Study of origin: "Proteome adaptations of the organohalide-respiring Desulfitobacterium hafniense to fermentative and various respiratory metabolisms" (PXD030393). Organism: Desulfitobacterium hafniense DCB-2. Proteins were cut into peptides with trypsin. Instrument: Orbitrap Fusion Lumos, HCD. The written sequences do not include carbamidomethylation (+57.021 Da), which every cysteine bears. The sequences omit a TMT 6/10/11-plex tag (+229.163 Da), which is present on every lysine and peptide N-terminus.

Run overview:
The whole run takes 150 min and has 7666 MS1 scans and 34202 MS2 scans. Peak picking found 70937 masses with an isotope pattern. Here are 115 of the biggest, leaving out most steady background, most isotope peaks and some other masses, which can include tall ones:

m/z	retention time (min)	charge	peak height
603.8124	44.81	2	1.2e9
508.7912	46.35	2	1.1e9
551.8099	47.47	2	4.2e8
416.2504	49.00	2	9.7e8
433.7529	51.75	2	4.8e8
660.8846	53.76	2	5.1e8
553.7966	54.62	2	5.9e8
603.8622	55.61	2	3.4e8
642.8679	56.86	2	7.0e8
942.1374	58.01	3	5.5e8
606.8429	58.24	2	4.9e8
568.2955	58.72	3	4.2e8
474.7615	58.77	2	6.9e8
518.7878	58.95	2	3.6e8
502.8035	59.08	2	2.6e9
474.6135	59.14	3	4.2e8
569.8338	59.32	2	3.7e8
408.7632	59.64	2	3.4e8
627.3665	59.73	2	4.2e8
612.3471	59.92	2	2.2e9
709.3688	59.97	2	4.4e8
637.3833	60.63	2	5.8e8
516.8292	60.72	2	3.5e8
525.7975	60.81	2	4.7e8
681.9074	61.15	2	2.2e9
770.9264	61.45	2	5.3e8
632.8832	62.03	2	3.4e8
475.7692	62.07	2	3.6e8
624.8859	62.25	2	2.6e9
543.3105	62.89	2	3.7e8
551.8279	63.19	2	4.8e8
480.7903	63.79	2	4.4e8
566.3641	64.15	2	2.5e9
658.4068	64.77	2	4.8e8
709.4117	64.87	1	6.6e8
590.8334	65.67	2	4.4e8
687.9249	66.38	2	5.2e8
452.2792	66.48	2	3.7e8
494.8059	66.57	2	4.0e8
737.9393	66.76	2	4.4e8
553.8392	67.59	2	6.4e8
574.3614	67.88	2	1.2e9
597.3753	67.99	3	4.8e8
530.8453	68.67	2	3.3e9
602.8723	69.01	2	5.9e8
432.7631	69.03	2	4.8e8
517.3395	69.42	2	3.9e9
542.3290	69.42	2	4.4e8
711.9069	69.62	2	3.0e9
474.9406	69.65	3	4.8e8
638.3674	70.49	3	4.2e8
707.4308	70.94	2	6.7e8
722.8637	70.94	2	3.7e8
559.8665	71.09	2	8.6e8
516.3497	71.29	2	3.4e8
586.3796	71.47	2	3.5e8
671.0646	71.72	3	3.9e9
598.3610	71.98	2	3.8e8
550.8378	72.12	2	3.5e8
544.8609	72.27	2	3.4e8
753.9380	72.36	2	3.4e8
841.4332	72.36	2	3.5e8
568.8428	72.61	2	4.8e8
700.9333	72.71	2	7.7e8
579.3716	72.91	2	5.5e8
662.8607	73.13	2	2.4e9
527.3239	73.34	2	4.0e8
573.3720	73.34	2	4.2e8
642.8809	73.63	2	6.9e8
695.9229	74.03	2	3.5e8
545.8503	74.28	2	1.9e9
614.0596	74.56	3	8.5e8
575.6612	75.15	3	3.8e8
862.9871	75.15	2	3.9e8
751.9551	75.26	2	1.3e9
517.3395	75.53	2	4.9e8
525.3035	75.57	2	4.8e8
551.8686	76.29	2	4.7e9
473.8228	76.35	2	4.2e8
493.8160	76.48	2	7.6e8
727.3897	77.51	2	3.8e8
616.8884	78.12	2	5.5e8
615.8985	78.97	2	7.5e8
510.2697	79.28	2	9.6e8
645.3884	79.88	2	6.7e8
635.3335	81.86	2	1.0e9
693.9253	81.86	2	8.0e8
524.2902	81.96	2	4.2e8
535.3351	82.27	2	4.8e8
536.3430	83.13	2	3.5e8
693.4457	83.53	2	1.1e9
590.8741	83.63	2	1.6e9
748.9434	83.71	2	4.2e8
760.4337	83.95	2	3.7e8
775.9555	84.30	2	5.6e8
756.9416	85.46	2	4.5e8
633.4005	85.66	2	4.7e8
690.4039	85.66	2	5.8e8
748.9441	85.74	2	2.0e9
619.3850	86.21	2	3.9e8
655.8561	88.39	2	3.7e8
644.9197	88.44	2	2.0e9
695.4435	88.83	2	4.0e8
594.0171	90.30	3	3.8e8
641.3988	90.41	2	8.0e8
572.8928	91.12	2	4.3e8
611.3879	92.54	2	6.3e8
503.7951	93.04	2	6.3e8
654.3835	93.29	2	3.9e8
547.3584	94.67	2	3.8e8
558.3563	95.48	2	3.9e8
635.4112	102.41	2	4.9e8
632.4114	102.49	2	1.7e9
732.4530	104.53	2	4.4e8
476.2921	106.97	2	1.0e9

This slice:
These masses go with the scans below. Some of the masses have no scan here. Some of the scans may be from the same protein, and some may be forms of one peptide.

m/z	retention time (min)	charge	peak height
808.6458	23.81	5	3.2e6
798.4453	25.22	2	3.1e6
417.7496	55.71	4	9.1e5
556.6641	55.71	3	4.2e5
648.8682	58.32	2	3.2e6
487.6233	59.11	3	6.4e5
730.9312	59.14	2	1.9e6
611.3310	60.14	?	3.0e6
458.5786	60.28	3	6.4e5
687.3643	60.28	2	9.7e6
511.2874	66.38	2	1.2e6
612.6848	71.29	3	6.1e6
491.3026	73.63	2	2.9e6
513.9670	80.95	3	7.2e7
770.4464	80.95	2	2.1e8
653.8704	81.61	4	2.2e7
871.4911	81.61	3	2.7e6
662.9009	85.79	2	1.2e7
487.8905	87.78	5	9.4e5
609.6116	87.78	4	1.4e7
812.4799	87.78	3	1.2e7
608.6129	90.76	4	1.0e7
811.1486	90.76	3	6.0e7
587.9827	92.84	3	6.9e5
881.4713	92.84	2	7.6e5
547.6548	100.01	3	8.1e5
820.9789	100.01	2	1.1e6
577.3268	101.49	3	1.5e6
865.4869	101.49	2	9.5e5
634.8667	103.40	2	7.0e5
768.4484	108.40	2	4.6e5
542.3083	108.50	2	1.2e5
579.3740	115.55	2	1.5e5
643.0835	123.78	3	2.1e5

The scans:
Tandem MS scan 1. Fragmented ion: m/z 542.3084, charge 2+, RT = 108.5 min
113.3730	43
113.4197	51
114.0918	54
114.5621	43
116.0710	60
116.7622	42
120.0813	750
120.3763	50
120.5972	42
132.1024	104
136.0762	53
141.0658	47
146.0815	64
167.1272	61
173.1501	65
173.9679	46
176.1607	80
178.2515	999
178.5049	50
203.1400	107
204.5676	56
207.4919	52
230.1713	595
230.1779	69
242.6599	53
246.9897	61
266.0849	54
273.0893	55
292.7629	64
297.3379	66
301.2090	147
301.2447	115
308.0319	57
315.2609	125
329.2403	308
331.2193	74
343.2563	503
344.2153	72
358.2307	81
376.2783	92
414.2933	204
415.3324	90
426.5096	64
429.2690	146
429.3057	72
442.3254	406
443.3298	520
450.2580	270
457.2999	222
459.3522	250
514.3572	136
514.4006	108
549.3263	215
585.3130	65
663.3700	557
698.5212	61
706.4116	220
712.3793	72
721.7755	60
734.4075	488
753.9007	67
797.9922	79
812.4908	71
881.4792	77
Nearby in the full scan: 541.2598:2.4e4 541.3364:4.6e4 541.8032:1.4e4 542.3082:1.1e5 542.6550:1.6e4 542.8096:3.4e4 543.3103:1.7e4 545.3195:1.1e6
Ions assigned: y_1 +L = 132.1024 | y_2 +A = 203.1400 | b_2 +GY = 450.2580 | b_3 +V = 549.3263 | b_4 +N = 663.3700 | b_5 +A = 734.4075 | b_6 +F = 881.4792 | y_1-18 = 114.0918 | a_5 = 706.4116 | Imm-F = 120.0813 | Imm-Y = 136.0762 | tag ion = 230.1713
Candidate peptides:
1. GYVNAFAL [98%]

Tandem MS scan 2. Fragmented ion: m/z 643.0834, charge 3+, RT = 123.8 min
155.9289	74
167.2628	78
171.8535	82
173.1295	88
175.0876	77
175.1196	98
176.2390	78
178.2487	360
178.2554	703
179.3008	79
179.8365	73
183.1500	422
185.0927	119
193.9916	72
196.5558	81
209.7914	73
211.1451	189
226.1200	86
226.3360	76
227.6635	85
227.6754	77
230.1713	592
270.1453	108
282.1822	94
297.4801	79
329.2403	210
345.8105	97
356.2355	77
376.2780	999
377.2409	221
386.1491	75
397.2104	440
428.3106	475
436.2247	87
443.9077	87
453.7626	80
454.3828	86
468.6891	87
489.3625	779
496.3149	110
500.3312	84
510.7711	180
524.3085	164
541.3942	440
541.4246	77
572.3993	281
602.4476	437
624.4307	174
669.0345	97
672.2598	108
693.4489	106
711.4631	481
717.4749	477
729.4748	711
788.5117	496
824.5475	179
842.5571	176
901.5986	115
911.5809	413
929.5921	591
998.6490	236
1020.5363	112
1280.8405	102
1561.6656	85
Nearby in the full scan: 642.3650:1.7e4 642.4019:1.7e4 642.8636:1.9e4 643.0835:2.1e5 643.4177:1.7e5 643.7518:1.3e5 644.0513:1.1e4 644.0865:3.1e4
Ions assigned: y_1 +K = 376.2780 | y_2 +I = 489.3625 | y_3 +L = 602.4476 | y_4 +D = 717.4749 | y_5 +A = 788.5117 | y_6 +L = 901.5986 | y_7 +P = 998.6490 | b_1 +V = 329.2403 | b_2 +V = 428.3106 | b_3 +I = 541.3942 | b_5 +TS = 729.4748 | b_6 +I = 842.5571 | b_7 +S = 929.5921 | b_4-18 = 624.4307 | b_5-18 = 711.4631 | b_6-18 = 824.5475 | b_7-18 = 911.5809 | int(PL-28) = 183.1500 | int(SP) = 185.0927 | int(PL) = 211.1451 | int(PLA) = 282.1822 | int(PLAD) = 397.2104 | tag ion = 230.1713
Candidate peptides:
1. VVITSISPLADLIK [99%]

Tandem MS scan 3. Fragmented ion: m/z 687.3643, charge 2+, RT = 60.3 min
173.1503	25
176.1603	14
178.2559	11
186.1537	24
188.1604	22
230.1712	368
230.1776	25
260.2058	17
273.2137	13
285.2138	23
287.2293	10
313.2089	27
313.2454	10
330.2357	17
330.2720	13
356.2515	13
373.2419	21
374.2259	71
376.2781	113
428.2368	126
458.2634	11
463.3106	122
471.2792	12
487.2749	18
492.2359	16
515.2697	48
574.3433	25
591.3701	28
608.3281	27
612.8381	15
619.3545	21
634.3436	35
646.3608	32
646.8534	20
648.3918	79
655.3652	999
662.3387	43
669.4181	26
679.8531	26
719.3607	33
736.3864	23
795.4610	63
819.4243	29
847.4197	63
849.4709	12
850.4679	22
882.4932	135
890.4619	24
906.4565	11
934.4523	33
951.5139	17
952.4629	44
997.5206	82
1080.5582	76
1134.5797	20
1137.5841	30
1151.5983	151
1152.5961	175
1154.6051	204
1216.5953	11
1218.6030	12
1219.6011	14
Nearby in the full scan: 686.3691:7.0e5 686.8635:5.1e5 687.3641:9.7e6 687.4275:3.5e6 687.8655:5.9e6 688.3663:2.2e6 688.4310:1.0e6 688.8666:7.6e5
Ions assigned: y_1 +K = 376.2781 | y_2 +S = 463.3106 | y_3 +Q = 591.3701 | y_4 +G = 648.3918 | y_5 +F = 795.4610 | y_6 +S = 882.4932 | y_7 +D = 997.5206 | b_2 +M[Oxidation]D = 492.2359 | y_3-17 = 574.3433 | b_2-64 = 428.2368 | b_3-64 = 515.2697 | b_4-64 = 662.3387 | b_5-64 = 719.3607 | b_6-64 = 847.4197 | b_7-64 = 934.4523 | prec-64^2 = 655.3652 | tag ion = 230.1712
Candidate peptides:
1. M[Oxidation]DSFGQSK [99%]

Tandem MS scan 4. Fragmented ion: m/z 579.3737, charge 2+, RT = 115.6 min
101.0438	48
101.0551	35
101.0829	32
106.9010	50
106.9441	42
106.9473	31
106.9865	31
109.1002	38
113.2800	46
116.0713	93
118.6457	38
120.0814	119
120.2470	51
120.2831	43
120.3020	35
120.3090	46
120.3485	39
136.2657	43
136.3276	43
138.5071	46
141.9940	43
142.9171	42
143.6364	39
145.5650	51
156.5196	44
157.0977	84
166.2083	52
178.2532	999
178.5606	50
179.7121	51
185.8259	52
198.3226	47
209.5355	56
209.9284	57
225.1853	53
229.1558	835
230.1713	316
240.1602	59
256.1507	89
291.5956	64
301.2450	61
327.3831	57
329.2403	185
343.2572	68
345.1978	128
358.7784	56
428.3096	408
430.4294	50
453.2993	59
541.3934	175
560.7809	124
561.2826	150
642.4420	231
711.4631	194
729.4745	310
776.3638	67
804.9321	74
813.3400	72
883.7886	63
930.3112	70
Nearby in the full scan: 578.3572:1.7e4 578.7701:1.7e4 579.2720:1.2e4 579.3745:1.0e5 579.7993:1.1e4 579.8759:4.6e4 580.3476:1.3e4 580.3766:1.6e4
Against scan 2, this peptide measures about 769.50 Da lighter. The peaks in common include scan 2's b_1, b_2, b_3 and b_5. Shifted by that mass: that scan's y_7 to 229.1558 (y_2 here).
Ions assigned: y_2 +PL = 229.1558 | b_1 +V = 329.2403 | b_2 +V = 428.3096 | b_3 +I = 541.3934 | b_4 +T = 642.4420 | b_5 +S = 729.4745 | b_5-18 = 711.4631 | a_1 = 301.2450 | tag ion = 230.1713
Candidate peptides:
1. VVITSISPL [99%]

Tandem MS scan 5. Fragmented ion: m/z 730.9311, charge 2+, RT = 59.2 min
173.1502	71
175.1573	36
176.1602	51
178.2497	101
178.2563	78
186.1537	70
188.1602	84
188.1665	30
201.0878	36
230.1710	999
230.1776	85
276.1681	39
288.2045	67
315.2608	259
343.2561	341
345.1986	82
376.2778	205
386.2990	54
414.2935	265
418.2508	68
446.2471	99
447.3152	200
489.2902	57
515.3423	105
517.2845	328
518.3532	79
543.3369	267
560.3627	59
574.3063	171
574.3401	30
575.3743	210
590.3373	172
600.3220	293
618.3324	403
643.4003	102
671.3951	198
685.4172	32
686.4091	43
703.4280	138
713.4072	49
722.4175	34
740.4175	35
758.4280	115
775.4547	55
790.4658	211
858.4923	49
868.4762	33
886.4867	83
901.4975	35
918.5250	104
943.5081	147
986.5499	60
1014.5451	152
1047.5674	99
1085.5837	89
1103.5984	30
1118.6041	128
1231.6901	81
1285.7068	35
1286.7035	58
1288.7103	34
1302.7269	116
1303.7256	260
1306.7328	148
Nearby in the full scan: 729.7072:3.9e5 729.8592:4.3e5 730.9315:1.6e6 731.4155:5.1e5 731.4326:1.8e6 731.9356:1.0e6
Ions assigned: y_1 +K = 376.2778 | y_2 +A = 447.3152 | y_3 +A = 518.3532 | y_4 +G = 575.3743 | y_5 +Q = 703.4280 | y_6 +S = 790.4658 | y_7 +Q = 918.5250 | y_8 +E = 1047.5674 | y_9 +A = 1118.6041 | b_1 +L = 343.2561 | b_2 +A = 414.2935 | b_3 +E = 543.3369 | b_4 +Q = 671.3951 | b_5 +S = 758.4280 | b_6 +Q = 886.4867 | b_7 +G = 943.5081 | b_8 +A = 1014.5451 | b_9 +A = 1085.5837 | y_5-17 = 686.4091 | y_7-17 = 901.4975 | b_5-18 = 740.4175 | b_6-18 = 868.4762 | a_1 = 315.2608 | a_2 = 386.2990 | a_3 = 515.3423 | a_4 = 643.4003 | a_6 = 858.4923 | a_8 = 986.5499 | prec-17^2 = 722.4175 | int(AE) = 201.0878 | tag ion = 230.1710
Candidate peptides:
1. LAEQSQGAAK [99%]

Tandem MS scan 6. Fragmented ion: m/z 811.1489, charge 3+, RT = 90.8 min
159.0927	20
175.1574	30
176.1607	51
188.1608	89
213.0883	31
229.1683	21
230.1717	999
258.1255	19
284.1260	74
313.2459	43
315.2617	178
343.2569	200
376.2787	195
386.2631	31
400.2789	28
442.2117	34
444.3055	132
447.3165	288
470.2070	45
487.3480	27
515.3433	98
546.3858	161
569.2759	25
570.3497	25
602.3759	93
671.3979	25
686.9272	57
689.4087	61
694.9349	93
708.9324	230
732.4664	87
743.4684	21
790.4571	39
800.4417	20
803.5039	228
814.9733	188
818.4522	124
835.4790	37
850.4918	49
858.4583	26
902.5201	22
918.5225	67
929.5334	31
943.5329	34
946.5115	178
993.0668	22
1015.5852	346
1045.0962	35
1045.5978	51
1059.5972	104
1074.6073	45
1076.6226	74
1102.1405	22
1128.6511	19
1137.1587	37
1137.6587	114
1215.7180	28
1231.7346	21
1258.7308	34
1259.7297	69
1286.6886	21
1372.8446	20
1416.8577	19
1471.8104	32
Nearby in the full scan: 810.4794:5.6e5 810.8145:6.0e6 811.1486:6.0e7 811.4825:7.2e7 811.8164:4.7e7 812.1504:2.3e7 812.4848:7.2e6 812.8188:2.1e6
Ions assigned: y_1 +K = 376.2787 | y_2 +A = 447.3165 | y_3 +V = 546.3858 | y_4 +W = 732.4664 | y_5 +A = 803.5039 | y_7 +PD = 1015.5852 | y_8 +K = 1372.8446 | y_8^2 = 686.9272 | y_9^2 +L = 743.4684 | y_15^2 = 1045.0962 | b_1 +I = 343.2569 | b_2 +T = 444.3055 | b_3 +A = 515.3433 | b_4 +S = 602.3759 | b_5 +S = 689.4087 | b_6 +E = 818.4522 | b_7 +Q = 946.5115 | b_8 +L = 1059.5972 | b_9 +K = 1416.8577 | b_9^2 = 708.9324 | b_11^2 +PD = 814.9733 | b_12^2 +A = 850.4918 | b_13^2 +W = 943.5329 | b_14^2 +V = 993.0668 | b_5-18 = 671.3979 | b_6-18 = 800.4417 | a_1 = 315.2617 | a_3 = 487.3480 | a_6 = 790.4571 | a_7 = 918.5225 | int(PD) = 213.0883 | int(AW) = 258.1255 | int(PDA) = 284.1260 | int(PDAW) = 470.2070 | int(PDAWV) = 569.2759 | int(KPD) = 570.3497 | Imm-W = 159.0927 | tag ion = 230.1717 | y_15^2 isotope = 1045.5978
Candidate peptides:
1. ITASSEQLKPDAWVAK [99%]

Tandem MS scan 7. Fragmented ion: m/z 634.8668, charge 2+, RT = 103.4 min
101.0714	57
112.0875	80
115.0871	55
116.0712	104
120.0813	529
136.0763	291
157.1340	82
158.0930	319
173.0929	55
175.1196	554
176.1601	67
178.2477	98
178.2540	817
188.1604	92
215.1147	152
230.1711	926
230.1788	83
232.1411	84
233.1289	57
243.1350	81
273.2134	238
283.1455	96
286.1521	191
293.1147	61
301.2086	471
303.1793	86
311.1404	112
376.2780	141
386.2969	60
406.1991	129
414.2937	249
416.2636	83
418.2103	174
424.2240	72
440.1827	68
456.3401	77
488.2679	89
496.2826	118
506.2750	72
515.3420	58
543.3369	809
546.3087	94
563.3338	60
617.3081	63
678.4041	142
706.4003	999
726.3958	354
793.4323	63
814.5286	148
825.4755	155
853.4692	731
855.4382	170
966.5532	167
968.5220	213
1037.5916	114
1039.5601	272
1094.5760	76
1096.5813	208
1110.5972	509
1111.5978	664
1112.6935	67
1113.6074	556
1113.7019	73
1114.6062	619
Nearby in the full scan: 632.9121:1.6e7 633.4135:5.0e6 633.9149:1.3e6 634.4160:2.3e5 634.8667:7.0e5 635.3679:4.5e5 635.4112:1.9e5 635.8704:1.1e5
Ions assigned: y_1 +R = 175.1196 | y_2 +G = 232.1411 | y_3 +A = 303.1793 | y_4 +L = 416.2636 | y_5 +F = 563.3338 | y_6 +Y = 726.3958 | y_7 +E = 855.4382 | y_8 +L = 968.5220 | b_1 +A = 301.2086 | b_2 +L = 414.2937 | b_3 +E = 543.3369 | b_4 +Y = 706.4003 | b_5 +F = 853.4692 | b_6 +L = 966.5532 | b_7 +A = 1037.5916 | y_1-17 = 158.0930 | y_2-17 = 215.1147 | y_3-17 = 286.1521 | y_5-17 = 546.3087 | a_1 = 273.2134 | a_2 = 386.2969 | a_3 = 515.3420 | a_4 = 678.4041 | a_5 = 825.4755 | int(LE) = 243.1350 | int(YF-28) = 283.1455 | int(EY) = 293.1147 | int(YF) = 311.1404 | int(LEY) = 406.1991 | int(YFL) = 424.2240 | int(EYF) = 440.1827 | Imm-R-17 = 112.0875 | Imm-F = 120.0813 | Imm-Y = 136.0763 | tag ion = 230.1711
Candidate peptides:
1. ALEYFLAGR [99%]

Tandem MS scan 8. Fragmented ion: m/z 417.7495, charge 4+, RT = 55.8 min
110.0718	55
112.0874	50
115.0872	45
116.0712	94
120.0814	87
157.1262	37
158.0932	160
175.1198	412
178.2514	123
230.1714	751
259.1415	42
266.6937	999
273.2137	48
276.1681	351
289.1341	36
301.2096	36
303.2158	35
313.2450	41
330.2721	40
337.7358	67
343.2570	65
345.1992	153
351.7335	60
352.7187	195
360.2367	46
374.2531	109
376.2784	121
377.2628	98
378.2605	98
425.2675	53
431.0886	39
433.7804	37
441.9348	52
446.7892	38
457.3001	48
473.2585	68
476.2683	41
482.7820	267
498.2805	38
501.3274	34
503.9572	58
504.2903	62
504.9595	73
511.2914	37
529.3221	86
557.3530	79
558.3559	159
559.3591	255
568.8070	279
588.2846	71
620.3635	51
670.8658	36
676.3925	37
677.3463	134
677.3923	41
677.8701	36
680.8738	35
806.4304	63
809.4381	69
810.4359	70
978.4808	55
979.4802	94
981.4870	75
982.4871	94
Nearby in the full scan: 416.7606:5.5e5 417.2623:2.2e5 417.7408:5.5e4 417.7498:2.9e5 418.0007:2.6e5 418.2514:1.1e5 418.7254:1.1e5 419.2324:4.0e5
Ions assigned: y_1 +R = 175.1198 | y_2^2 +K = 266.6937 | y_4^2 +GD = 352.7187 | y_7^3 +KFD = 441.9348 | b_1 +D = 345.1992 | b_2^2 +K = 351.7335 | b_3^2 +F = 425.2675 | b_4^2 +D = 482.7820 | b_5^2 +G = 511.2914 | b_6^2 +D = 568.8070 | y_1-17 = 158.0932 | int(KFD) = 620.3635 | Imm-R-17 = 112.0874 | Imm-F = 120.0814 | tag ion = 230.1714
Candidate peptides:
1. DKFDGDKR [99%]

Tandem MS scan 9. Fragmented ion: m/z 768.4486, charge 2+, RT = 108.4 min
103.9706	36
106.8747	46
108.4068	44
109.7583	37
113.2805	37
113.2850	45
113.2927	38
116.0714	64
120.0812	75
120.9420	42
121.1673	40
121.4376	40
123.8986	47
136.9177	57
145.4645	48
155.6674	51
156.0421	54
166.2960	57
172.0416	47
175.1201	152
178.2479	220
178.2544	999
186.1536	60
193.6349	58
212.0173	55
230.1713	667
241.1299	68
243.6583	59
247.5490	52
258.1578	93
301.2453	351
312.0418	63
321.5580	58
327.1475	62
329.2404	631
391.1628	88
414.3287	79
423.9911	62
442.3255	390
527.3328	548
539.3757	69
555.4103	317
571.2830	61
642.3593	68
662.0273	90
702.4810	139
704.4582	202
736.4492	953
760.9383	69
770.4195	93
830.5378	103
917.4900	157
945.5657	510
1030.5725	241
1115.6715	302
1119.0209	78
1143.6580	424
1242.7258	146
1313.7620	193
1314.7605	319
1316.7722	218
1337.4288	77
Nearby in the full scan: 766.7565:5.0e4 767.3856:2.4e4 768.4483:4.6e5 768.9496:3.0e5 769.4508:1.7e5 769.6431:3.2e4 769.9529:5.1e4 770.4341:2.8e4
Ions assigned: y_1 +R = 175.1201 | b_1 +V = 329.2404 | b_2 +I = 442.3255 | b_3 +L = 555.4103 | b_4 +F = 702.4810 | b_5 +Q = 830.5378 | b_6 +D = 945.5657 | b_8 +LG = 1115.6715 | y_2-64 = 258.1578 | y_5-64 = 527.3328 | y_6-64 = 642.3593 | y_7-64 = 770.4195 | y_8-64 = 917.4900 | y_9-64 = 1030.5725 | y_10-64 = 1143.6580 | a_1 = 301.2453 | a_2 = 414.3287 | prec-64^2 = 736.4492 | int(FQD) = 391.1628 | Imm-F = 120.0812 | tag ion = 230.1713
Candidate peptides:
1. VILFQDLGVM[Oxidation]R [99%]

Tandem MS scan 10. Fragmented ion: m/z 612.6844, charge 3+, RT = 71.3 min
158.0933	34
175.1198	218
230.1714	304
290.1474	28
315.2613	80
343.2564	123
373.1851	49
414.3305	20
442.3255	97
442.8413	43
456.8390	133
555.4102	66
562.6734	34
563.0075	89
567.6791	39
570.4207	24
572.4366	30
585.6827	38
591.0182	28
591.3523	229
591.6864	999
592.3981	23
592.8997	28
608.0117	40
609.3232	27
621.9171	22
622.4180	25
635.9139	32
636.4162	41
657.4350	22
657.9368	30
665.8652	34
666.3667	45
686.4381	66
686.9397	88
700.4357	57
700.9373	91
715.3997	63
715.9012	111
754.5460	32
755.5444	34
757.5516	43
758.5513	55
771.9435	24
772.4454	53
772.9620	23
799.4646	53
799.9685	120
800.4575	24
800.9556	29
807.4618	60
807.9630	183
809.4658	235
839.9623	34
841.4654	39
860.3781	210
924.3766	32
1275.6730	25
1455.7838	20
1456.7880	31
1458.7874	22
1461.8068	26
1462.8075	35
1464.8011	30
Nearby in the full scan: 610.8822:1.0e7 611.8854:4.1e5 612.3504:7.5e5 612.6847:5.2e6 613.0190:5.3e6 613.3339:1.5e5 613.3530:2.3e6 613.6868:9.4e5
Ions assigned: y_1 +R = 175.1198 | y_2 +D = 290.1474 | y_8 = 924.3766 | b_1 +I = 343.2564 | b_2 +V = 442.3255 | b_3 +L = 555.4102 | b_4^2 +K = 456.8390 | b_7^2 +PSS = 592.3981 | b_8^2 +S = 635.9139 | b_9^2 +E = 700.4357 | y_1-17 = 158.0933 | y_3-64 = 373.1851 | y_8-64 = 860.3781 | a_1 = 315.2613 | a_2 = 414.3305 | prec-64^3 = 591.3523 | tag ion = 230.1714 | b_7^2 isotope = 592.8997 | b_8^2 isotope = 636.4162 | b_9^2 isotope = 700.9373
Candidate peptides:
1. IVLKPSSSEM[Oxidation]DR [99%]

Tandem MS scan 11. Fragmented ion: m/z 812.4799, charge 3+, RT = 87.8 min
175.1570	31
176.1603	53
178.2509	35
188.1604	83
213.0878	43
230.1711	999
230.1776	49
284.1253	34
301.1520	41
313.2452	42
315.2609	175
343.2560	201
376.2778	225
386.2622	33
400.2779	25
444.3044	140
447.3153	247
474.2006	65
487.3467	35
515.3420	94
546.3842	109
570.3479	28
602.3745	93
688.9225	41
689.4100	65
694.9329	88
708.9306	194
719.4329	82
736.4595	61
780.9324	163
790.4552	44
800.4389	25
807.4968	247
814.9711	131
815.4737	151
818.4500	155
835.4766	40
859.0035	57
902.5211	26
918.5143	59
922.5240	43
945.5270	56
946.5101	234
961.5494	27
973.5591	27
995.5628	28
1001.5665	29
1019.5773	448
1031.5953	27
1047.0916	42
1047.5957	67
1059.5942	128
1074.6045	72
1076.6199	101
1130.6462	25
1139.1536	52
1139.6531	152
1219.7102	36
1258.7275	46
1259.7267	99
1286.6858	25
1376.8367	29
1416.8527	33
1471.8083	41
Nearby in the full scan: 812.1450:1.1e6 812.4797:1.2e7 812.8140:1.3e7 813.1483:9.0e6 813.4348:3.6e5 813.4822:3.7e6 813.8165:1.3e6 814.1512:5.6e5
Relative to scan 6, this peptide measures about 3.99 Da heavier. Shared peaks include that scan's b_7, b_8, b_9, b_9^2, b_11^2, y_1, y_2 and y_3. Moved by the same mass, divided by the ion's charge: that scan's b_13^2 to 945.5270, y_4 to 736.4595, y_5 to 807.4968, y_7 to 1019.5773, y_8 to 1376.8367.
Ions assigned: y_1 +K = 376.2778 | y_2 +A = 447.3153 | y_3 +V = 546.3842 | y_4 +W[Trp->Kynurenin] = 736.4595 | y_5 +A = 807.4968 | y_6 +D = 922.5240 | y_7 +P = 1019.5773 | y_8 +K = 1376.8367 | y_8^2 = 688.9225 | y_15^2 = 1047.0916 | b_1 +I = 343.2560 | b_2 +T = 444.3044 | b_3 +A = 515.3420 | b_4 +S = 602.3745 | b_5 +S = 689.4100 | b_6 +E = 818.4500 | b_7 +Q = 946.5101 | b_8 +L = 1059.5942 | b_9 +K = 1416.8527 | b_9^2 = 708.9306 | b_11^2 +PD = 814.9711 | b_13^2 +AW[Trp->Kynurenin] = 945.5270 | y_4-17 = 719.4329 | y_7-18 = 1001.5665 | b_6-18 = 800.4389 | a_1 = 315.2609 | a_3 = 487.3467 | a_6 = 790.4552 | a_7 = 918.5143 | a_8 = 1031.5953 | int(PD) = 213.0878 | int(PDA) = 284.1253 | int(PDAW[Trp->Kynurenin]) = 474.2006 | int(KPD) = 570.3479 | tag ion = 230.1711 | b_11^2 isotope = 815.4737 | y_15^2 isotope = 1047.5957
Candidate peptides:
1. ITASSEQLKPDAW[Trp->Kynurenin]VAK [90%]

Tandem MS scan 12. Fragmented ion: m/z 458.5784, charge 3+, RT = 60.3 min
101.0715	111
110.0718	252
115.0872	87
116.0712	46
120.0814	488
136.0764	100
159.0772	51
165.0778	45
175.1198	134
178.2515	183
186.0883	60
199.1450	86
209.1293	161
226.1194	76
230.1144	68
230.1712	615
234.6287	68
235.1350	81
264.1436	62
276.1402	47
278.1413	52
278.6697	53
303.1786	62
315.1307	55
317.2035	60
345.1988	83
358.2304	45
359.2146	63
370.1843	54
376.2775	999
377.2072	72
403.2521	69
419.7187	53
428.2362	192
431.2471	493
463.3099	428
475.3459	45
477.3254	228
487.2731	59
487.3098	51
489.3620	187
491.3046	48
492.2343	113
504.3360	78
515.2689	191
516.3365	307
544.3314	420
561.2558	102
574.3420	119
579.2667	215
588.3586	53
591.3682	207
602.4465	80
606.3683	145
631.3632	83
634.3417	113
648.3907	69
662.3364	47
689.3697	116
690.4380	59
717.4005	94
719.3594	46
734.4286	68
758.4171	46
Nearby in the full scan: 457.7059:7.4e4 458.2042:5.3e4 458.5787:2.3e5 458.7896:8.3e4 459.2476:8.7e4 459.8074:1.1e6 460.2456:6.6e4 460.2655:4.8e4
Same neutral mass as scan 3, in a different charge state and at about the same time. Recurring here: scan 3's b_2, y_1, y_2, y_3 and y_4.
Ions assigned: y_1 +K = 376.2775 | y_2 +S = 463.3099 | y_3 +Q = 591.3682 | y_4 +G = 648.3907 | b_1 +M[Oxidation] = 377.2072 | b_2 +D = 492.2343 | b_3 +S = 579.2667 | y_3-17 = 574.3420 | y_4-17 = 631.3632 | b_2-64 = 428.2362 | b_3-64 = 515.2689 | b_3-18 = 561.2558 | b_4-64 = 662.3364 | b_5-64 = 719.3594 | Imm-Q = 101.0715 | Imm-F = 120.0814 | tag ion = 230.1712
Candidate peptides:
1. M[Oxidation]DSFGQSK [99%]

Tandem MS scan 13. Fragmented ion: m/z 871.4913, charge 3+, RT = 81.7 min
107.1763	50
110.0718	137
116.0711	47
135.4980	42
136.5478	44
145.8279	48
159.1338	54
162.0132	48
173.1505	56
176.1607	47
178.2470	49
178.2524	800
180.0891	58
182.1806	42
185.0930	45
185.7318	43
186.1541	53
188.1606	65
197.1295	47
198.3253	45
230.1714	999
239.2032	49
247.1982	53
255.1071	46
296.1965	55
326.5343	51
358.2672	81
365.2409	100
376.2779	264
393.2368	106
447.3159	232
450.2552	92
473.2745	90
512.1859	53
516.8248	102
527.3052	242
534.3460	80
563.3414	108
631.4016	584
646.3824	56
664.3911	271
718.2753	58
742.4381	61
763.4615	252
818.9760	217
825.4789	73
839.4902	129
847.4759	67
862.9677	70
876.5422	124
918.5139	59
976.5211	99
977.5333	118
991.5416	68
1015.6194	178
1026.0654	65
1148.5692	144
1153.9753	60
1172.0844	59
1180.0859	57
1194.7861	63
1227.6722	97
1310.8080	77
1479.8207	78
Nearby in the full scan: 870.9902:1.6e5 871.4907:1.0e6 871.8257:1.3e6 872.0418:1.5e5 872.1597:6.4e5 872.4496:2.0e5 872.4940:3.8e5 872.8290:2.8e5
Ions assigned: y_1 +K = 376.2779 | y_2 +A = 447.3159 | y_3 +S = 534.3460 | y_4 +P = 631.4016 | y_6 +SE = 847.4759 | y_7 +E = 976.5211 | y_9 +GD = 1148.5692 | b_1 +Y = 393.2368 | b_2 +G = 450.2552 | b_3 +L = 563.3414 | b_4 +T = 664.3911 | b_5 +V = 763.4615 | b_6 +L = 876.5422 | b_7^2 +R = 516.8248 | b_13^2 = 818.9760 | b_16^2 +ESE = 991.5416 | y_1-18 = 358.2672 | y_5-18 = 742.4381 | b_4-18 = 646.3824 | b_7-17 = 1015.6194 | b_10-17 = 1310.8080 | a_1 = 365.2409 | int(PS) = 185.0930 | int(PV) = 197.1295 | int(PVV) = 296.1965 | Imm-H = 110.0718 | tag ion = 230.1714
Candidate peptides:
1. YGLTVLRPVVHGDESEPSAK [99%]

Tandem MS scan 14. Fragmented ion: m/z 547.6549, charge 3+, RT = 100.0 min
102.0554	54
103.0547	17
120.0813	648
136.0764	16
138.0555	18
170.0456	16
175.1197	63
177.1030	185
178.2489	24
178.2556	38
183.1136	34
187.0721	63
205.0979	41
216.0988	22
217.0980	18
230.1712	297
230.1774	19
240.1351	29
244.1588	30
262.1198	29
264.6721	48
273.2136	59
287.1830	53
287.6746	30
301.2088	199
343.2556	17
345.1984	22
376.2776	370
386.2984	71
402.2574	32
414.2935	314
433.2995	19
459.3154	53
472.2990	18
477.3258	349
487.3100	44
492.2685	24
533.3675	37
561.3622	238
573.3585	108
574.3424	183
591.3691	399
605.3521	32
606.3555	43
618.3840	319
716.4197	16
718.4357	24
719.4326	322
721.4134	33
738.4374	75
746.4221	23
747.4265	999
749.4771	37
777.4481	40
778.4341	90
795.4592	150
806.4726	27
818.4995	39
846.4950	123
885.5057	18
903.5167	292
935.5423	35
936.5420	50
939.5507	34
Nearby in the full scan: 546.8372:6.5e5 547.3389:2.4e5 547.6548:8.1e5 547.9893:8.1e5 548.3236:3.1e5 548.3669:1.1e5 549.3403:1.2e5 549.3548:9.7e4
Ions assigned: y_1 +K = 376.2776 | y_2 +T = 477.3258 | y_3 +N = 591.3691 | y_4 +F = 738.4374 | y_5 +G = 795.4592 | b_1 +A = 301.2088 | b_2 +I = 414.2935 | b_3 +F = 561.3622 | b_4 +G = 618.3840 | b_5 +E = 747.4265 | b_6 +V = 846.4950 | b_7 +G = 903.5167 | y_2-18 = 459.3154 | y_3-18 = 573.3585 | y_3-17 = 574.3424 | y_3-18^2 = 287.1830 | y_3-17^2 = 287.6746 | y_4-17 = 721.4134 | y_5-18 = 777.4481 | y_5-17 = 778.4341 | b_7-18 = 885.5057 | a_1 = 273.2136 | a_2 = 386.2984 | a_3 = 533.3675 | a_5 = 719.4326 | a_6 = 818.4995 | int(FG-28) = 177.1030 | int(GE) = 187.0721 | int(FG) = 205.0979 | int(NT) = 216.0988 | int(FN) = 262.1198 | Imm-E = 102.0554 | Imm-F = 120.0813 | tag ion = 230.1712
Candidate peptides:
1. AIFGEVGFNTK [99%]

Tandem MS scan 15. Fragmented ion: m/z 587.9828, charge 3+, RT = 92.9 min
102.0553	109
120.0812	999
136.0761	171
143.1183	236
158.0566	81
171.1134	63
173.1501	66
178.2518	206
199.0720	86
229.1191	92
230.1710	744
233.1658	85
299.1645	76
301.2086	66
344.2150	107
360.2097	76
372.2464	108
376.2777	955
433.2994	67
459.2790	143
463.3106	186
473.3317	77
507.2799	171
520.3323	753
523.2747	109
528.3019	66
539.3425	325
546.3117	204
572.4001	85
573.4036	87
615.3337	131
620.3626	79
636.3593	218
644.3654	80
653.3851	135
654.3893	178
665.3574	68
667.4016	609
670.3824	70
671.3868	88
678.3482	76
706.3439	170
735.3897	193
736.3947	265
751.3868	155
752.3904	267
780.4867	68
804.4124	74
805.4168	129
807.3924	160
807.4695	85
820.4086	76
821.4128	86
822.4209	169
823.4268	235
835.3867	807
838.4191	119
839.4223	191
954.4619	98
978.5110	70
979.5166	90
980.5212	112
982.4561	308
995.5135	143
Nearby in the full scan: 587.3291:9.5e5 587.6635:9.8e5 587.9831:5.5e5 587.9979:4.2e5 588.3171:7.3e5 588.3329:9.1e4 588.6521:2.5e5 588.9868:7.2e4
Ions assigned: y_1 +K = 376.2777 | y_2 +S = 463.3106 | y_3 +G = 520.3323 | y_4 +F = 667.4016 | y_5 +L = 780.4867 | b_1 +A = 301.2086 | b_2 +A = 372.2464 | b_3 +S = 459.2790 | b_4 +S = 546.3117 | b_5 +C = 706.3439 | b_6 +E = 835.3867 | b_7 +F = 982.4561 | b_4-18 = 528.3019 | a_5 = 678.3482 | a_6 = 807.3924 | a_7 = 954.4619 | Imm-E = 102.0553 | Imm-F = 120.0812 | tag ion = 230.1710
Candidate peptides:
1. AASSCEFLFGSK [99%]

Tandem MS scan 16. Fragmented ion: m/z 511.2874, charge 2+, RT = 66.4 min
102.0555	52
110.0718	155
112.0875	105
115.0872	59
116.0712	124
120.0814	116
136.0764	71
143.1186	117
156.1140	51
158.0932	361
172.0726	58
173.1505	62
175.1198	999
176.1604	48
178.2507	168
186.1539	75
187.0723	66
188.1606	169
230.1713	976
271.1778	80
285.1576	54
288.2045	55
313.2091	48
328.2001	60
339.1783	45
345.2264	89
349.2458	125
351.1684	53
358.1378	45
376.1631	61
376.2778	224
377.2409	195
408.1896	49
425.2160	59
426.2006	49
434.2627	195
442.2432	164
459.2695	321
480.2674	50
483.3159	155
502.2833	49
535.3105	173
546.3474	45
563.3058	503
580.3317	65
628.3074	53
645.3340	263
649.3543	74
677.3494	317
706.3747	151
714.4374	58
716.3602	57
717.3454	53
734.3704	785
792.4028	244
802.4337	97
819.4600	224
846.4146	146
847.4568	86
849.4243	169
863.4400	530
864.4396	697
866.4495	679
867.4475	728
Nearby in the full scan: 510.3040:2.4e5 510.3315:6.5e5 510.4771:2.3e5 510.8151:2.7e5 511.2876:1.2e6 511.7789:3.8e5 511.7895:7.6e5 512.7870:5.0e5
Ions assigned: y_1 +R = 175.1198 | y_2 +L = 288.2045 | y_3 +G = 345.2264 | y_4 +N = 459.2695 | y_6 +GE = 645.3340 | b_1 +F = 377.2409 | b_2 +G = 434.2627 | b_3 +E = 563.3058 | b_4 +N = 677.3494 | b_5 +G = 734.3704 | b_6 +L = 847.4568 | y_1-17 = 158.0932 | y_2-17 = 271.1778 | y_3-17 = 328.2001 | y_4-17 = 442.2432 | y_6-17 = 628.3074 | b_5-18 = 716.3602 | b_5-17 = 717.3454 | a_1 = 349.2458 | a_3 = 535.3105 | a_4 = 649.3543 | a_5 = 706.3747 | a_6 = 819.4600 | prec-18^2 = 502.2833 | int(NG) = 172.0726 | int(GE) = 187.0723 | int(NGL) = 285.1576 | int(GENG) = 358.1378 | Imm-E = 102.0555 | Imm-R-17 = 112.0875 | Imm-F = 120.0814 | tag ion = 230.1713
Candidate peptides:
1. FGENGLR [99%]

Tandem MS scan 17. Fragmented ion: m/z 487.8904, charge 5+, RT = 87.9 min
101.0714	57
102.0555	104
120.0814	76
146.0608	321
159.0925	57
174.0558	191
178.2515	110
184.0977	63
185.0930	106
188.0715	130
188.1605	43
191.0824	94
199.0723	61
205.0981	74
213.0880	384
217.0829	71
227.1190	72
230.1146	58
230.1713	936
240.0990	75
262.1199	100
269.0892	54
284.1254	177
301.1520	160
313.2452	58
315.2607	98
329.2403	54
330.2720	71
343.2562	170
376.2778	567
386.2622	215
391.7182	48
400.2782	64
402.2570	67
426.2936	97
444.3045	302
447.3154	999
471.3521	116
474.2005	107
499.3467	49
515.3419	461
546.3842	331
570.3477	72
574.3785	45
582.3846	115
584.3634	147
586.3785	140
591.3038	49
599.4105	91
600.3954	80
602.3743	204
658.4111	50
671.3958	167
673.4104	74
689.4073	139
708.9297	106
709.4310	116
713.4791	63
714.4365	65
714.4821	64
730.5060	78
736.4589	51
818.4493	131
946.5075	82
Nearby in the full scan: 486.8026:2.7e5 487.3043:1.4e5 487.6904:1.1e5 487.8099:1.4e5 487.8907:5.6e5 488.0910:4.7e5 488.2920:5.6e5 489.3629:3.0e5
The same neutral mass as scan 11, at another charge and at about the same time. Shared peaks include that scan's b_5, b_6, b_7, b_9^2, y_1, y_2, y_3 and y_4.
Ions assigned: y_1 +K = 376.2778 | y_2 +A = 447.3154 | y_3 +V = 546.3842 | y_4 +W[Trp->Kynurenin] = 736.4589 | b_1 +I = 343.2562 | b_2 +T = 444.3045 | b_3 +A = 515.3419 | b_4 +S = 602.3743 | b_5 +S = 689.4073 | b_6 +E = 818.4493 | b_7 +Q = 946.5075 | b_9^2 +LK = 708.9297 | b_2-18 = 426.2936 | b_4-18 = 584.3634 | b_5-18 = 671.3958 | a_1 = 315.2607 | a_4 = 574.3785 | int(PD-28) = 185.0930 | int(SE-18) = 199.0723 | int(PD) = 213.0880 | int(SE) = 217.0829 | int(AW[Trp->Kynurenin]) = 262.1199 | int(PDA) = 284.1254 | int(LK) = 471.3521 | int(PDAW[Trp->Kynurenin]) = 474.2005 | int(KPD) = 570.3477 | int(QLK) = 599.4105 | Imm-Q = 101.0714 | Imm-E = 102.0555 | Imm-W = 159.0925 | tag ion = 230.1713 | b_9^2 isotope = 709.4310
Candidate peptides:
1. ITASSEQLKPDAW[Trp->Kynurenin]VAK [90%]

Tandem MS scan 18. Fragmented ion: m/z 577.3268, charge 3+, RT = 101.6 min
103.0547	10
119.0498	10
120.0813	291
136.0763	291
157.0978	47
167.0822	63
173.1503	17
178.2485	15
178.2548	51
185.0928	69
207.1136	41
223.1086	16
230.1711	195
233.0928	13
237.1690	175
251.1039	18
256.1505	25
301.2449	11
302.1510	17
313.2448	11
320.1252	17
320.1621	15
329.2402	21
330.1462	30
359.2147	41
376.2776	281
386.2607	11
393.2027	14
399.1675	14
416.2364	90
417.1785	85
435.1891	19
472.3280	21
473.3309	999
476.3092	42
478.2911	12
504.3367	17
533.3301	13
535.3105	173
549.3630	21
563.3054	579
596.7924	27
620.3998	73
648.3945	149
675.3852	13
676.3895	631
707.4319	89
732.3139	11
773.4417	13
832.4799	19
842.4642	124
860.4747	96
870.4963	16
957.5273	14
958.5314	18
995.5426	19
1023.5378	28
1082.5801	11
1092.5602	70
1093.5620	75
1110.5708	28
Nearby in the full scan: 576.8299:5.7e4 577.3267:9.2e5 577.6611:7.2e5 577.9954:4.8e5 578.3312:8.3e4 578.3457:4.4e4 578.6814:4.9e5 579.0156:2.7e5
Ions assigned: y_1 +K = 376.2776 | y_2 +P = 473.3309 | y_2^2 = 237.1690 | y_3 +F = 620.3998 | y_4 +S = 707.4319 | y_5 +Y = 870.4963 | y_6 +S = 957.5273 | b_1 +E = 359.2147 | b_2 +G = 416.2364 | b_3 +F = 563.3054 | b_4 +I = 676.3895 | b_5 +P = 773.4417 | b_6 +S = 860.4747 | b_7 +Y = 1023.5378 | b_8 +S = 1110.5708 | b_6-18 = 842.4642 | b_8-18 = 1092.5602 | a_3 = 535.3105 | a_4 = 648.3945 | a_6 = 832.4799 | a_7 = 995.5426 | a_8 = 1082.5801 | int(PS-28) = 157.0978 | int(PS-18) = 167.0822 | int(PS) = 185.0928 | int(SY-28) = 223.1086 | int(SY-18) = 233.0928 | int(SY) = 251.1039 | int(PSYS) = 435.1891 | Imm-F = 120.0813 | Imm-Y = 136.0763 | tag ion = 230.1711 | b_8-18 isotope = 1093.5620
Candidate peptides:
1. EGFIPSYSFPK [99%]

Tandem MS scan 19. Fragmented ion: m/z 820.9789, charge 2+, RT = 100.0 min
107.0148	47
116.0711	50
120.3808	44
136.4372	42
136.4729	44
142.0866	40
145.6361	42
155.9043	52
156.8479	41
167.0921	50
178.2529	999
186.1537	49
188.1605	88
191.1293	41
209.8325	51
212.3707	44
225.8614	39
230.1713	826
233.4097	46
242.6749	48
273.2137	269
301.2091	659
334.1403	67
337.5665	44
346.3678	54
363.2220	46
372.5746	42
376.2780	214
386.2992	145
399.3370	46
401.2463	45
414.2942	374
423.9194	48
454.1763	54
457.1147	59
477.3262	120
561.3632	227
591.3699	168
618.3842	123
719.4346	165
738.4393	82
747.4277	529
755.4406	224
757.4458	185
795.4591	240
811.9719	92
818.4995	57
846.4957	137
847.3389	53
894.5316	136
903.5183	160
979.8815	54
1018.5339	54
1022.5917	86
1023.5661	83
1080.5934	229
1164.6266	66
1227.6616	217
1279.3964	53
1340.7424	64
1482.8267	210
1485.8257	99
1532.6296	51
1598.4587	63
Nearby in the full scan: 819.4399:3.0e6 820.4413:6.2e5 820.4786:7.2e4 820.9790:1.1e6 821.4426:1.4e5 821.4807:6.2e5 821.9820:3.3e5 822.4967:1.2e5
Same neutral mass as scan 14, in a different charge state and at about the same time. Recurring here: that scan's b_5, b_6, b_7, y_1, y_2, y_3, y_4 and y_5.
Ions assigned: y_1 +K = 376.2780 | y_2 +T = 477.3262 | y_3 +N = 591.3699 | y_4 +F = 738.4393 | y_5 +G = 795.4591 | y_6 +V = 894.5316 | y_7 +E = 1023.5661 | y_8 +G = 1080.5934 | y_9 +F = 1227.6616 | y_10 +I = 1340.7424 | b_1 +A = 301.2091 | b_2 +I = 414.2942 | b_3 +F = 561.3632 | b_4 +G = 618.3842 | b_5 +E = 747.4277 | b_6 +V = 846.4957 | b_7 +G = 903.5183 | b_9 +FN = 1164.6266 | a_1 = 273.2137 | a_2 = 386.2992 | a_5 = 719.4346 | a_6 = 818.4995 | prec-18^2 = 811.9719 | int(FGE) = 334.1403 | tag ion = 230.1713
Candidate peptides:
1. AIFGEVGFNTK [99%]

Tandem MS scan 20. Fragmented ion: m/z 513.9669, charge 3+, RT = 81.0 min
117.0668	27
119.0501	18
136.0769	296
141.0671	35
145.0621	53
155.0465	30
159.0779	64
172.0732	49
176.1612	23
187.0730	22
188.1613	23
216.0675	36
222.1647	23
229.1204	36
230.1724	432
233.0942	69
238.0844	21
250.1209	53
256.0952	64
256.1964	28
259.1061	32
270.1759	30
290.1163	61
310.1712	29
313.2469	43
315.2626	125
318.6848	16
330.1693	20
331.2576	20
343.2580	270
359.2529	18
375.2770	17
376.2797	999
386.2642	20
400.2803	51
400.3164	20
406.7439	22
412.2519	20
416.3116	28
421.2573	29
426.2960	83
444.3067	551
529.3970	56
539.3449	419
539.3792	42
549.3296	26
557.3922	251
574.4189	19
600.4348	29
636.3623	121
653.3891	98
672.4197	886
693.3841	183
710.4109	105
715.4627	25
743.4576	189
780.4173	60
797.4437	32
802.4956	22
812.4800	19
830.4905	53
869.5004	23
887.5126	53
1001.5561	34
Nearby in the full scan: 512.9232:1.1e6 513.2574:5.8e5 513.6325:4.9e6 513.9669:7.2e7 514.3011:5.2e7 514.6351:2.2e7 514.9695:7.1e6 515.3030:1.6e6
Ions assigned: y_1 +K = 376.2797 | y_2 +Y = 539.3449 | y_2^2 = 270.1759 | y_3 +N = 653.3891 | y_4 +G = 710.4109 | y_5 +S = 797.4437 | b_1 +I = 343.2580 | b_2 +T = 444.3067 | b_3 +I = 557.3922 | b_4 +D = 672.4197 | b_5 +A = 743.4576 | b_6 +S = 830.4905 | b_7 +G = 887.5126 | b_8 +N = 1001.5561 | y_1-17 = 359.2529 | y_3-17 = 636.3623 | y_3-17^2 = 318.6848 | y_4-17 = 693.3841 | y_5-17 = 780.4173 | b_2-18 = 426.2960 | b_3-18 = 539.3792 | b_6-18 = 812.4800 | b_7-18 = 869.5004 | a_1 = 315.2626 | a_2 = 416.3116 | a_3 = 529.3970 | a_5 = 715.4627 | a_6 = 802.4956 | int(SG-28) = 117.0668 | int(AS-18) = 141.0671 | int(SG) = 145.0621 | int(AS) = 159.0779 | int(GN) = 172.0732 | int(DA) = 187.0730 | int(ID) = 229.1204 | int(SGN) = 259.1061 | int(TID) = 330.1693 | Imm-Y = 136.0769 | tag ion = 230.1724
Candidate peptides:
1. ITIDASGNYK [99%]

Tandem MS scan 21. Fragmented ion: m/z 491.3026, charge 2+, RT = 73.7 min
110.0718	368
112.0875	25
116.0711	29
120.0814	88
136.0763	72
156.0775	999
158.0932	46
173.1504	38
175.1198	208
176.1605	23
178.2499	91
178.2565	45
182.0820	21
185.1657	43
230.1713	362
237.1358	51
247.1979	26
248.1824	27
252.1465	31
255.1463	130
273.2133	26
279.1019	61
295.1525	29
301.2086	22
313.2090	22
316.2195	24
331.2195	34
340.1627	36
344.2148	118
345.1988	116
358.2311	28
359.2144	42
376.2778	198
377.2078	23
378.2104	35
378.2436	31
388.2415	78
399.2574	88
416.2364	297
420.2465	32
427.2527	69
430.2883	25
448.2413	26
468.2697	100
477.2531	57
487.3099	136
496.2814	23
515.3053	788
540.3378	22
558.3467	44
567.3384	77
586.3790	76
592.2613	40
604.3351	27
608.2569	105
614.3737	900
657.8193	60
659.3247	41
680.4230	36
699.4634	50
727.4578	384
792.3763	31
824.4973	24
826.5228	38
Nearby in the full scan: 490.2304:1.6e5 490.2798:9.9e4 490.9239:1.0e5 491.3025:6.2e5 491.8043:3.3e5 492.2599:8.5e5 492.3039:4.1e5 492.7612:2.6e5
Ions assigned: y_1 +H = 156.0775 | y_2 +V = 255.1463 | b_1 +D = 345.1988 | b_2 +A = 416.2364 | b_3 +V = 515.3053 | b_4 +V = 614.3737 | b_5 +L = 727.4578 | b_6 +V = 826.5228 | y_2-18 = 237.1358 | a_2 = 388.2415 | a_3 = 487.3099 | a_4 = 586.3790 | a_5 = 699.4634 | Imm-H = 110.0718 | tag ion = 230.1713
Candidate peptides:
1. DAVVLVH [95%]

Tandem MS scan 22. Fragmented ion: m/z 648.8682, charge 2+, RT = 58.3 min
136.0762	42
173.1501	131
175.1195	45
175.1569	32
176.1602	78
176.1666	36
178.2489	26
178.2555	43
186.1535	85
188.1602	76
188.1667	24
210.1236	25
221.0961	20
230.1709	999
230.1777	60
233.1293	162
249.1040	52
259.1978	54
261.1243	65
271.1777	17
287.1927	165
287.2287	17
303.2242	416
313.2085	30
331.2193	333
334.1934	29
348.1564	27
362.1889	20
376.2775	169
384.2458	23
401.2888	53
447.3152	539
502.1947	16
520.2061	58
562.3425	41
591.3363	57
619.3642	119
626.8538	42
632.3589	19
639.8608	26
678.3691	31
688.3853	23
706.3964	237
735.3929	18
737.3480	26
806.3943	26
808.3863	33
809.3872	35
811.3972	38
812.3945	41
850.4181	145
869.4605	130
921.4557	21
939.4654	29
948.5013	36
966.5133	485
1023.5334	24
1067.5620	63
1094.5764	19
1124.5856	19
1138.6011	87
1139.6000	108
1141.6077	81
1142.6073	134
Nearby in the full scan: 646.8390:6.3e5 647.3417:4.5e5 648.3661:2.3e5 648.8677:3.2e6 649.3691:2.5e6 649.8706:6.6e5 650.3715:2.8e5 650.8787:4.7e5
Ions assigned: y_1 +K = 376.2775 | y_2 +A = 447.3152 | y_3 +D = 562.3425 | y_4 +G = 619.3642 | y_5 +S = 706.3964 | y_6 +Y = 869.4605 | y_7 +P = 966.5133 | b_1 +T = 331.2193 | b_3 +PY = 591.3363 | b_4 +S = 678.3691 | b_5 +G = 735.3929 | b_6 +D = 850.4181 | b_7 +A = 921.4557 | y_5-18 = 688.3853 | y_7-18 = 948.5013 | a_1 = 303.2242 | prec-18^2 = 639.8608 | int(PY-28) = 233.1293 | int(PY) = 261.1243 | int(PYS) = 348.1564 | int(PYSGD) = 520.2061 | Imm-Y = 136.0762 | tag ion = 230.1709
Candidate peptides:
1. TPYSGDAK [99%]

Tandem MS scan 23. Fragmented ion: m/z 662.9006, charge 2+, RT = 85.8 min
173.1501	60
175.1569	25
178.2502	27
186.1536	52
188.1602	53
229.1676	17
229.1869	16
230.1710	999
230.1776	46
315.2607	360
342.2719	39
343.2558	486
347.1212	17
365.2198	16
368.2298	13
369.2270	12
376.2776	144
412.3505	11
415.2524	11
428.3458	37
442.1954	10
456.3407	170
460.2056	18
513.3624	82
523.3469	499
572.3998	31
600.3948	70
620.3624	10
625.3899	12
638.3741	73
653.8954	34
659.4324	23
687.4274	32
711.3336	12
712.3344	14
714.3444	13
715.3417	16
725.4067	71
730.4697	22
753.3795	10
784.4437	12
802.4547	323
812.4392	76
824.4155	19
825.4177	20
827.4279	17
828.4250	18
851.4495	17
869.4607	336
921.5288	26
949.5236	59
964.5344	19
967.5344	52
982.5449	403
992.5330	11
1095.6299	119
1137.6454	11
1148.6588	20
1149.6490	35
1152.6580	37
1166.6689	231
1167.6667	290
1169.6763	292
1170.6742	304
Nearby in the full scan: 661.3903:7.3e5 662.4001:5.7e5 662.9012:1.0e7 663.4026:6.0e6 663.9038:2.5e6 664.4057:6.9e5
Ions assigned: y_1 +K = 376.2776 | y_2 +F = 523.3469 | y_3 +D = 638.3741 | y_4 +S = 725.4067 | y_5 +S = 812.4392 | y_6 +G = 869.4607 | y_7 +I = 982.5449 | b_1 +I = 343.2558 | b_2 +I = 456.3407 | b_3 +G = 513.3624 | b_4 +S = 600.3948 | b_5 +S = 687.4274 | b_6 +D = 802.4547 | b_7 +F = 949.5236 | y_3-18 = 620.3624 | y_6-18 = 851.4495 | y_7-18 = 964.5344 | b_6-18 = 784.4437 | a_1 = 315.2607 | a_2 = 428.3458 | a_4 = 572.3998 | a_5 = 659.4324 | a_7 = 921.5288 | prec-18^2 = 653.8954 | int(GSSD) = 347.1212 | tag ion = 230.1710
Candidate peptides:
1. IIGSSDFK [99%]

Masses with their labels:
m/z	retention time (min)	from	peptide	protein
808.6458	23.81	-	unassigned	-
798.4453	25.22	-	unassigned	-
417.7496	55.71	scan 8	DKFDGDKR	DEAD/DEAH box helicase domain protein (B8FV51)
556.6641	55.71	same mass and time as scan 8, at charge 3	DKFDGDKR	DEAD/DEAH box helicase domain protein (B8FV51)
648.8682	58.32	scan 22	TPYSGDAK	DEAD/DEAH box helicase domain protein (B8FV51)
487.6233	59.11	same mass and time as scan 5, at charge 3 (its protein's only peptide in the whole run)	LAEQSQGAAK	Methyl-accepting chemotaxis sensory transducer with Cache sensor (B8FY42) (rests on one peptide)
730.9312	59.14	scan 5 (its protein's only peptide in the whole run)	LAEQSQGAAK	Methyl-accepting chemotaxis sensory transducer with Cache sensor (B8FY42) (rests on one peptide)
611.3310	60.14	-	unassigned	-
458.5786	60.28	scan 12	M[Oxidation]DSFGQSK	DEAD/DEAH box helicase domain protein (B8FV51)
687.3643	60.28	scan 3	M[Oxidation]DSFGQSK	DEAD/DEAH box helicase domain protein (B8FV51)
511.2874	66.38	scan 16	FGENGLR	DEAD/DEAH box helicase domain protein (B8FV51)
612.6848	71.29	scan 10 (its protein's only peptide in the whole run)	IVLKPSSSEM[Oxidation]DR	Formylmethanofuran dehydrogenase subunit E region (B8G1P0) (rests on one peptide)
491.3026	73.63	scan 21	DAVVLVH	Rhodanese domain protein (B8FP40)
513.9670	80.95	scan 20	ITIDASGNYK	Rhodanese domain protein (B8FP40)
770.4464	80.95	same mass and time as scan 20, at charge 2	ITIDASGNYK	Rhodanese domain protein (B8FP40)
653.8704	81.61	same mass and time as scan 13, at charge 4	YGLTVLRPVVHGDESEPSAK	Periplasmic solute binding protein (B8FYU8)
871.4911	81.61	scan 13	YGLTVLRPVVHGDESEPSAK	Periplasmic solute binding protein (B8FYU8)
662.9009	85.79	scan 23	IIGSSDFK	DEAD/DEAH box helicase domain protein (B8FV51)
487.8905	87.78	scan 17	ITASSEQLKPDAW[Trp->Kynurenin]VAK	Rhodanese domain protein (B8FP40)
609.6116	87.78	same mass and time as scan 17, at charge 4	ITASSEQLKPDAW[Trp->Kynurenin]VAK	Rhodanese domain protein (B8FP40)
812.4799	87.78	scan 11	ITASSEQLKPDAW[Trp->Kynurenin]VAK	Rhodanese domain protein (B8FP40)
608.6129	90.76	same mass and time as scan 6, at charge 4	ITASSEQLKPDAWVAK	Rhodanese domain protein (B8FP40)
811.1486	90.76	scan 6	ITASSEQLKPDAWVAK	Rhodanese domain protein (B8FP40)
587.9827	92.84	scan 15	AASSCEFLFGSK	DEAD/DEAH box helicase domain protein (B8FV51)
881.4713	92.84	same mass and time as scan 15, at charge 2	AASSCEFLFGSK	DEAD/DEAH box helicase domain protein (B8FV51)
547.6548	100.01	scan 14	AIFGEVGFNTK	Periplasmic solute binding protein (B8FYU8)
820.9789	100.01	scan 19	AIFGEVGFNTK	Periplasmic solute binding protein (B8FYU8)
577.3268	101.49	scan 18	EGFIPSYSFPK	DEAD/DEAH box helicase domain protein (B8FV51)
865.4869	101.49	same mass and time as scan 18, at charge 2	EGFIPSYSFPK	DEAD/DEAH box helicase domain protein (B8FV51)
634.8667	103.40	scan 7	ALEYFLAGR	DEAD/DEAH box helicase domain protein (B8FV51)
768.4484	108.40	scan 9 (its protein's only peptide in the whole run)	VILFQDLGVM[Oxidation]R	Transcriptional regulator, CdaR (B8FUW6) (rests on one peptide)
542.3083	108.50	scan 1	GYVNAFAL	Rhodanese domain protein (B8FP40)
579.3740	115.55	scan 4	VVITSISPL	Periplasmic solute binding protein (B8FYU8)
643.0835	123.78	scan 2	VVITSISPLADLIK	Periplasmic solute binding protein (B8FYU8)

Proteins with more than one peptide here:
- Scans 1, 6, 11, 17, 20 and 21: 4 peptides of Rhodanese domain protein (Dhaf_1513, B8FP40). These scans cover residues 133-139, 157-164, 181-196 and 287-296 of its 298 residues.
- Scans 2, 4, 13, 14 and 19: 4 peptides of Periplasmic solute binding protein (Dhaf_2998, B8FYU8). These scans cover residues 39-52, 236-255 and 271-281 of its 328 residues.
- Scans 3, 7, 8, 12, 15, 16, 18, 22 and 23: 8 peptides of DEAD/DEAH box helicase domain protein (Dhaf_0631, B8FV51). These scans cover residues 105-113, 175-182, 204-211, 257-263, 396-407, 804-811, 1281-1291 and 1444-1451 of its 1740 residues.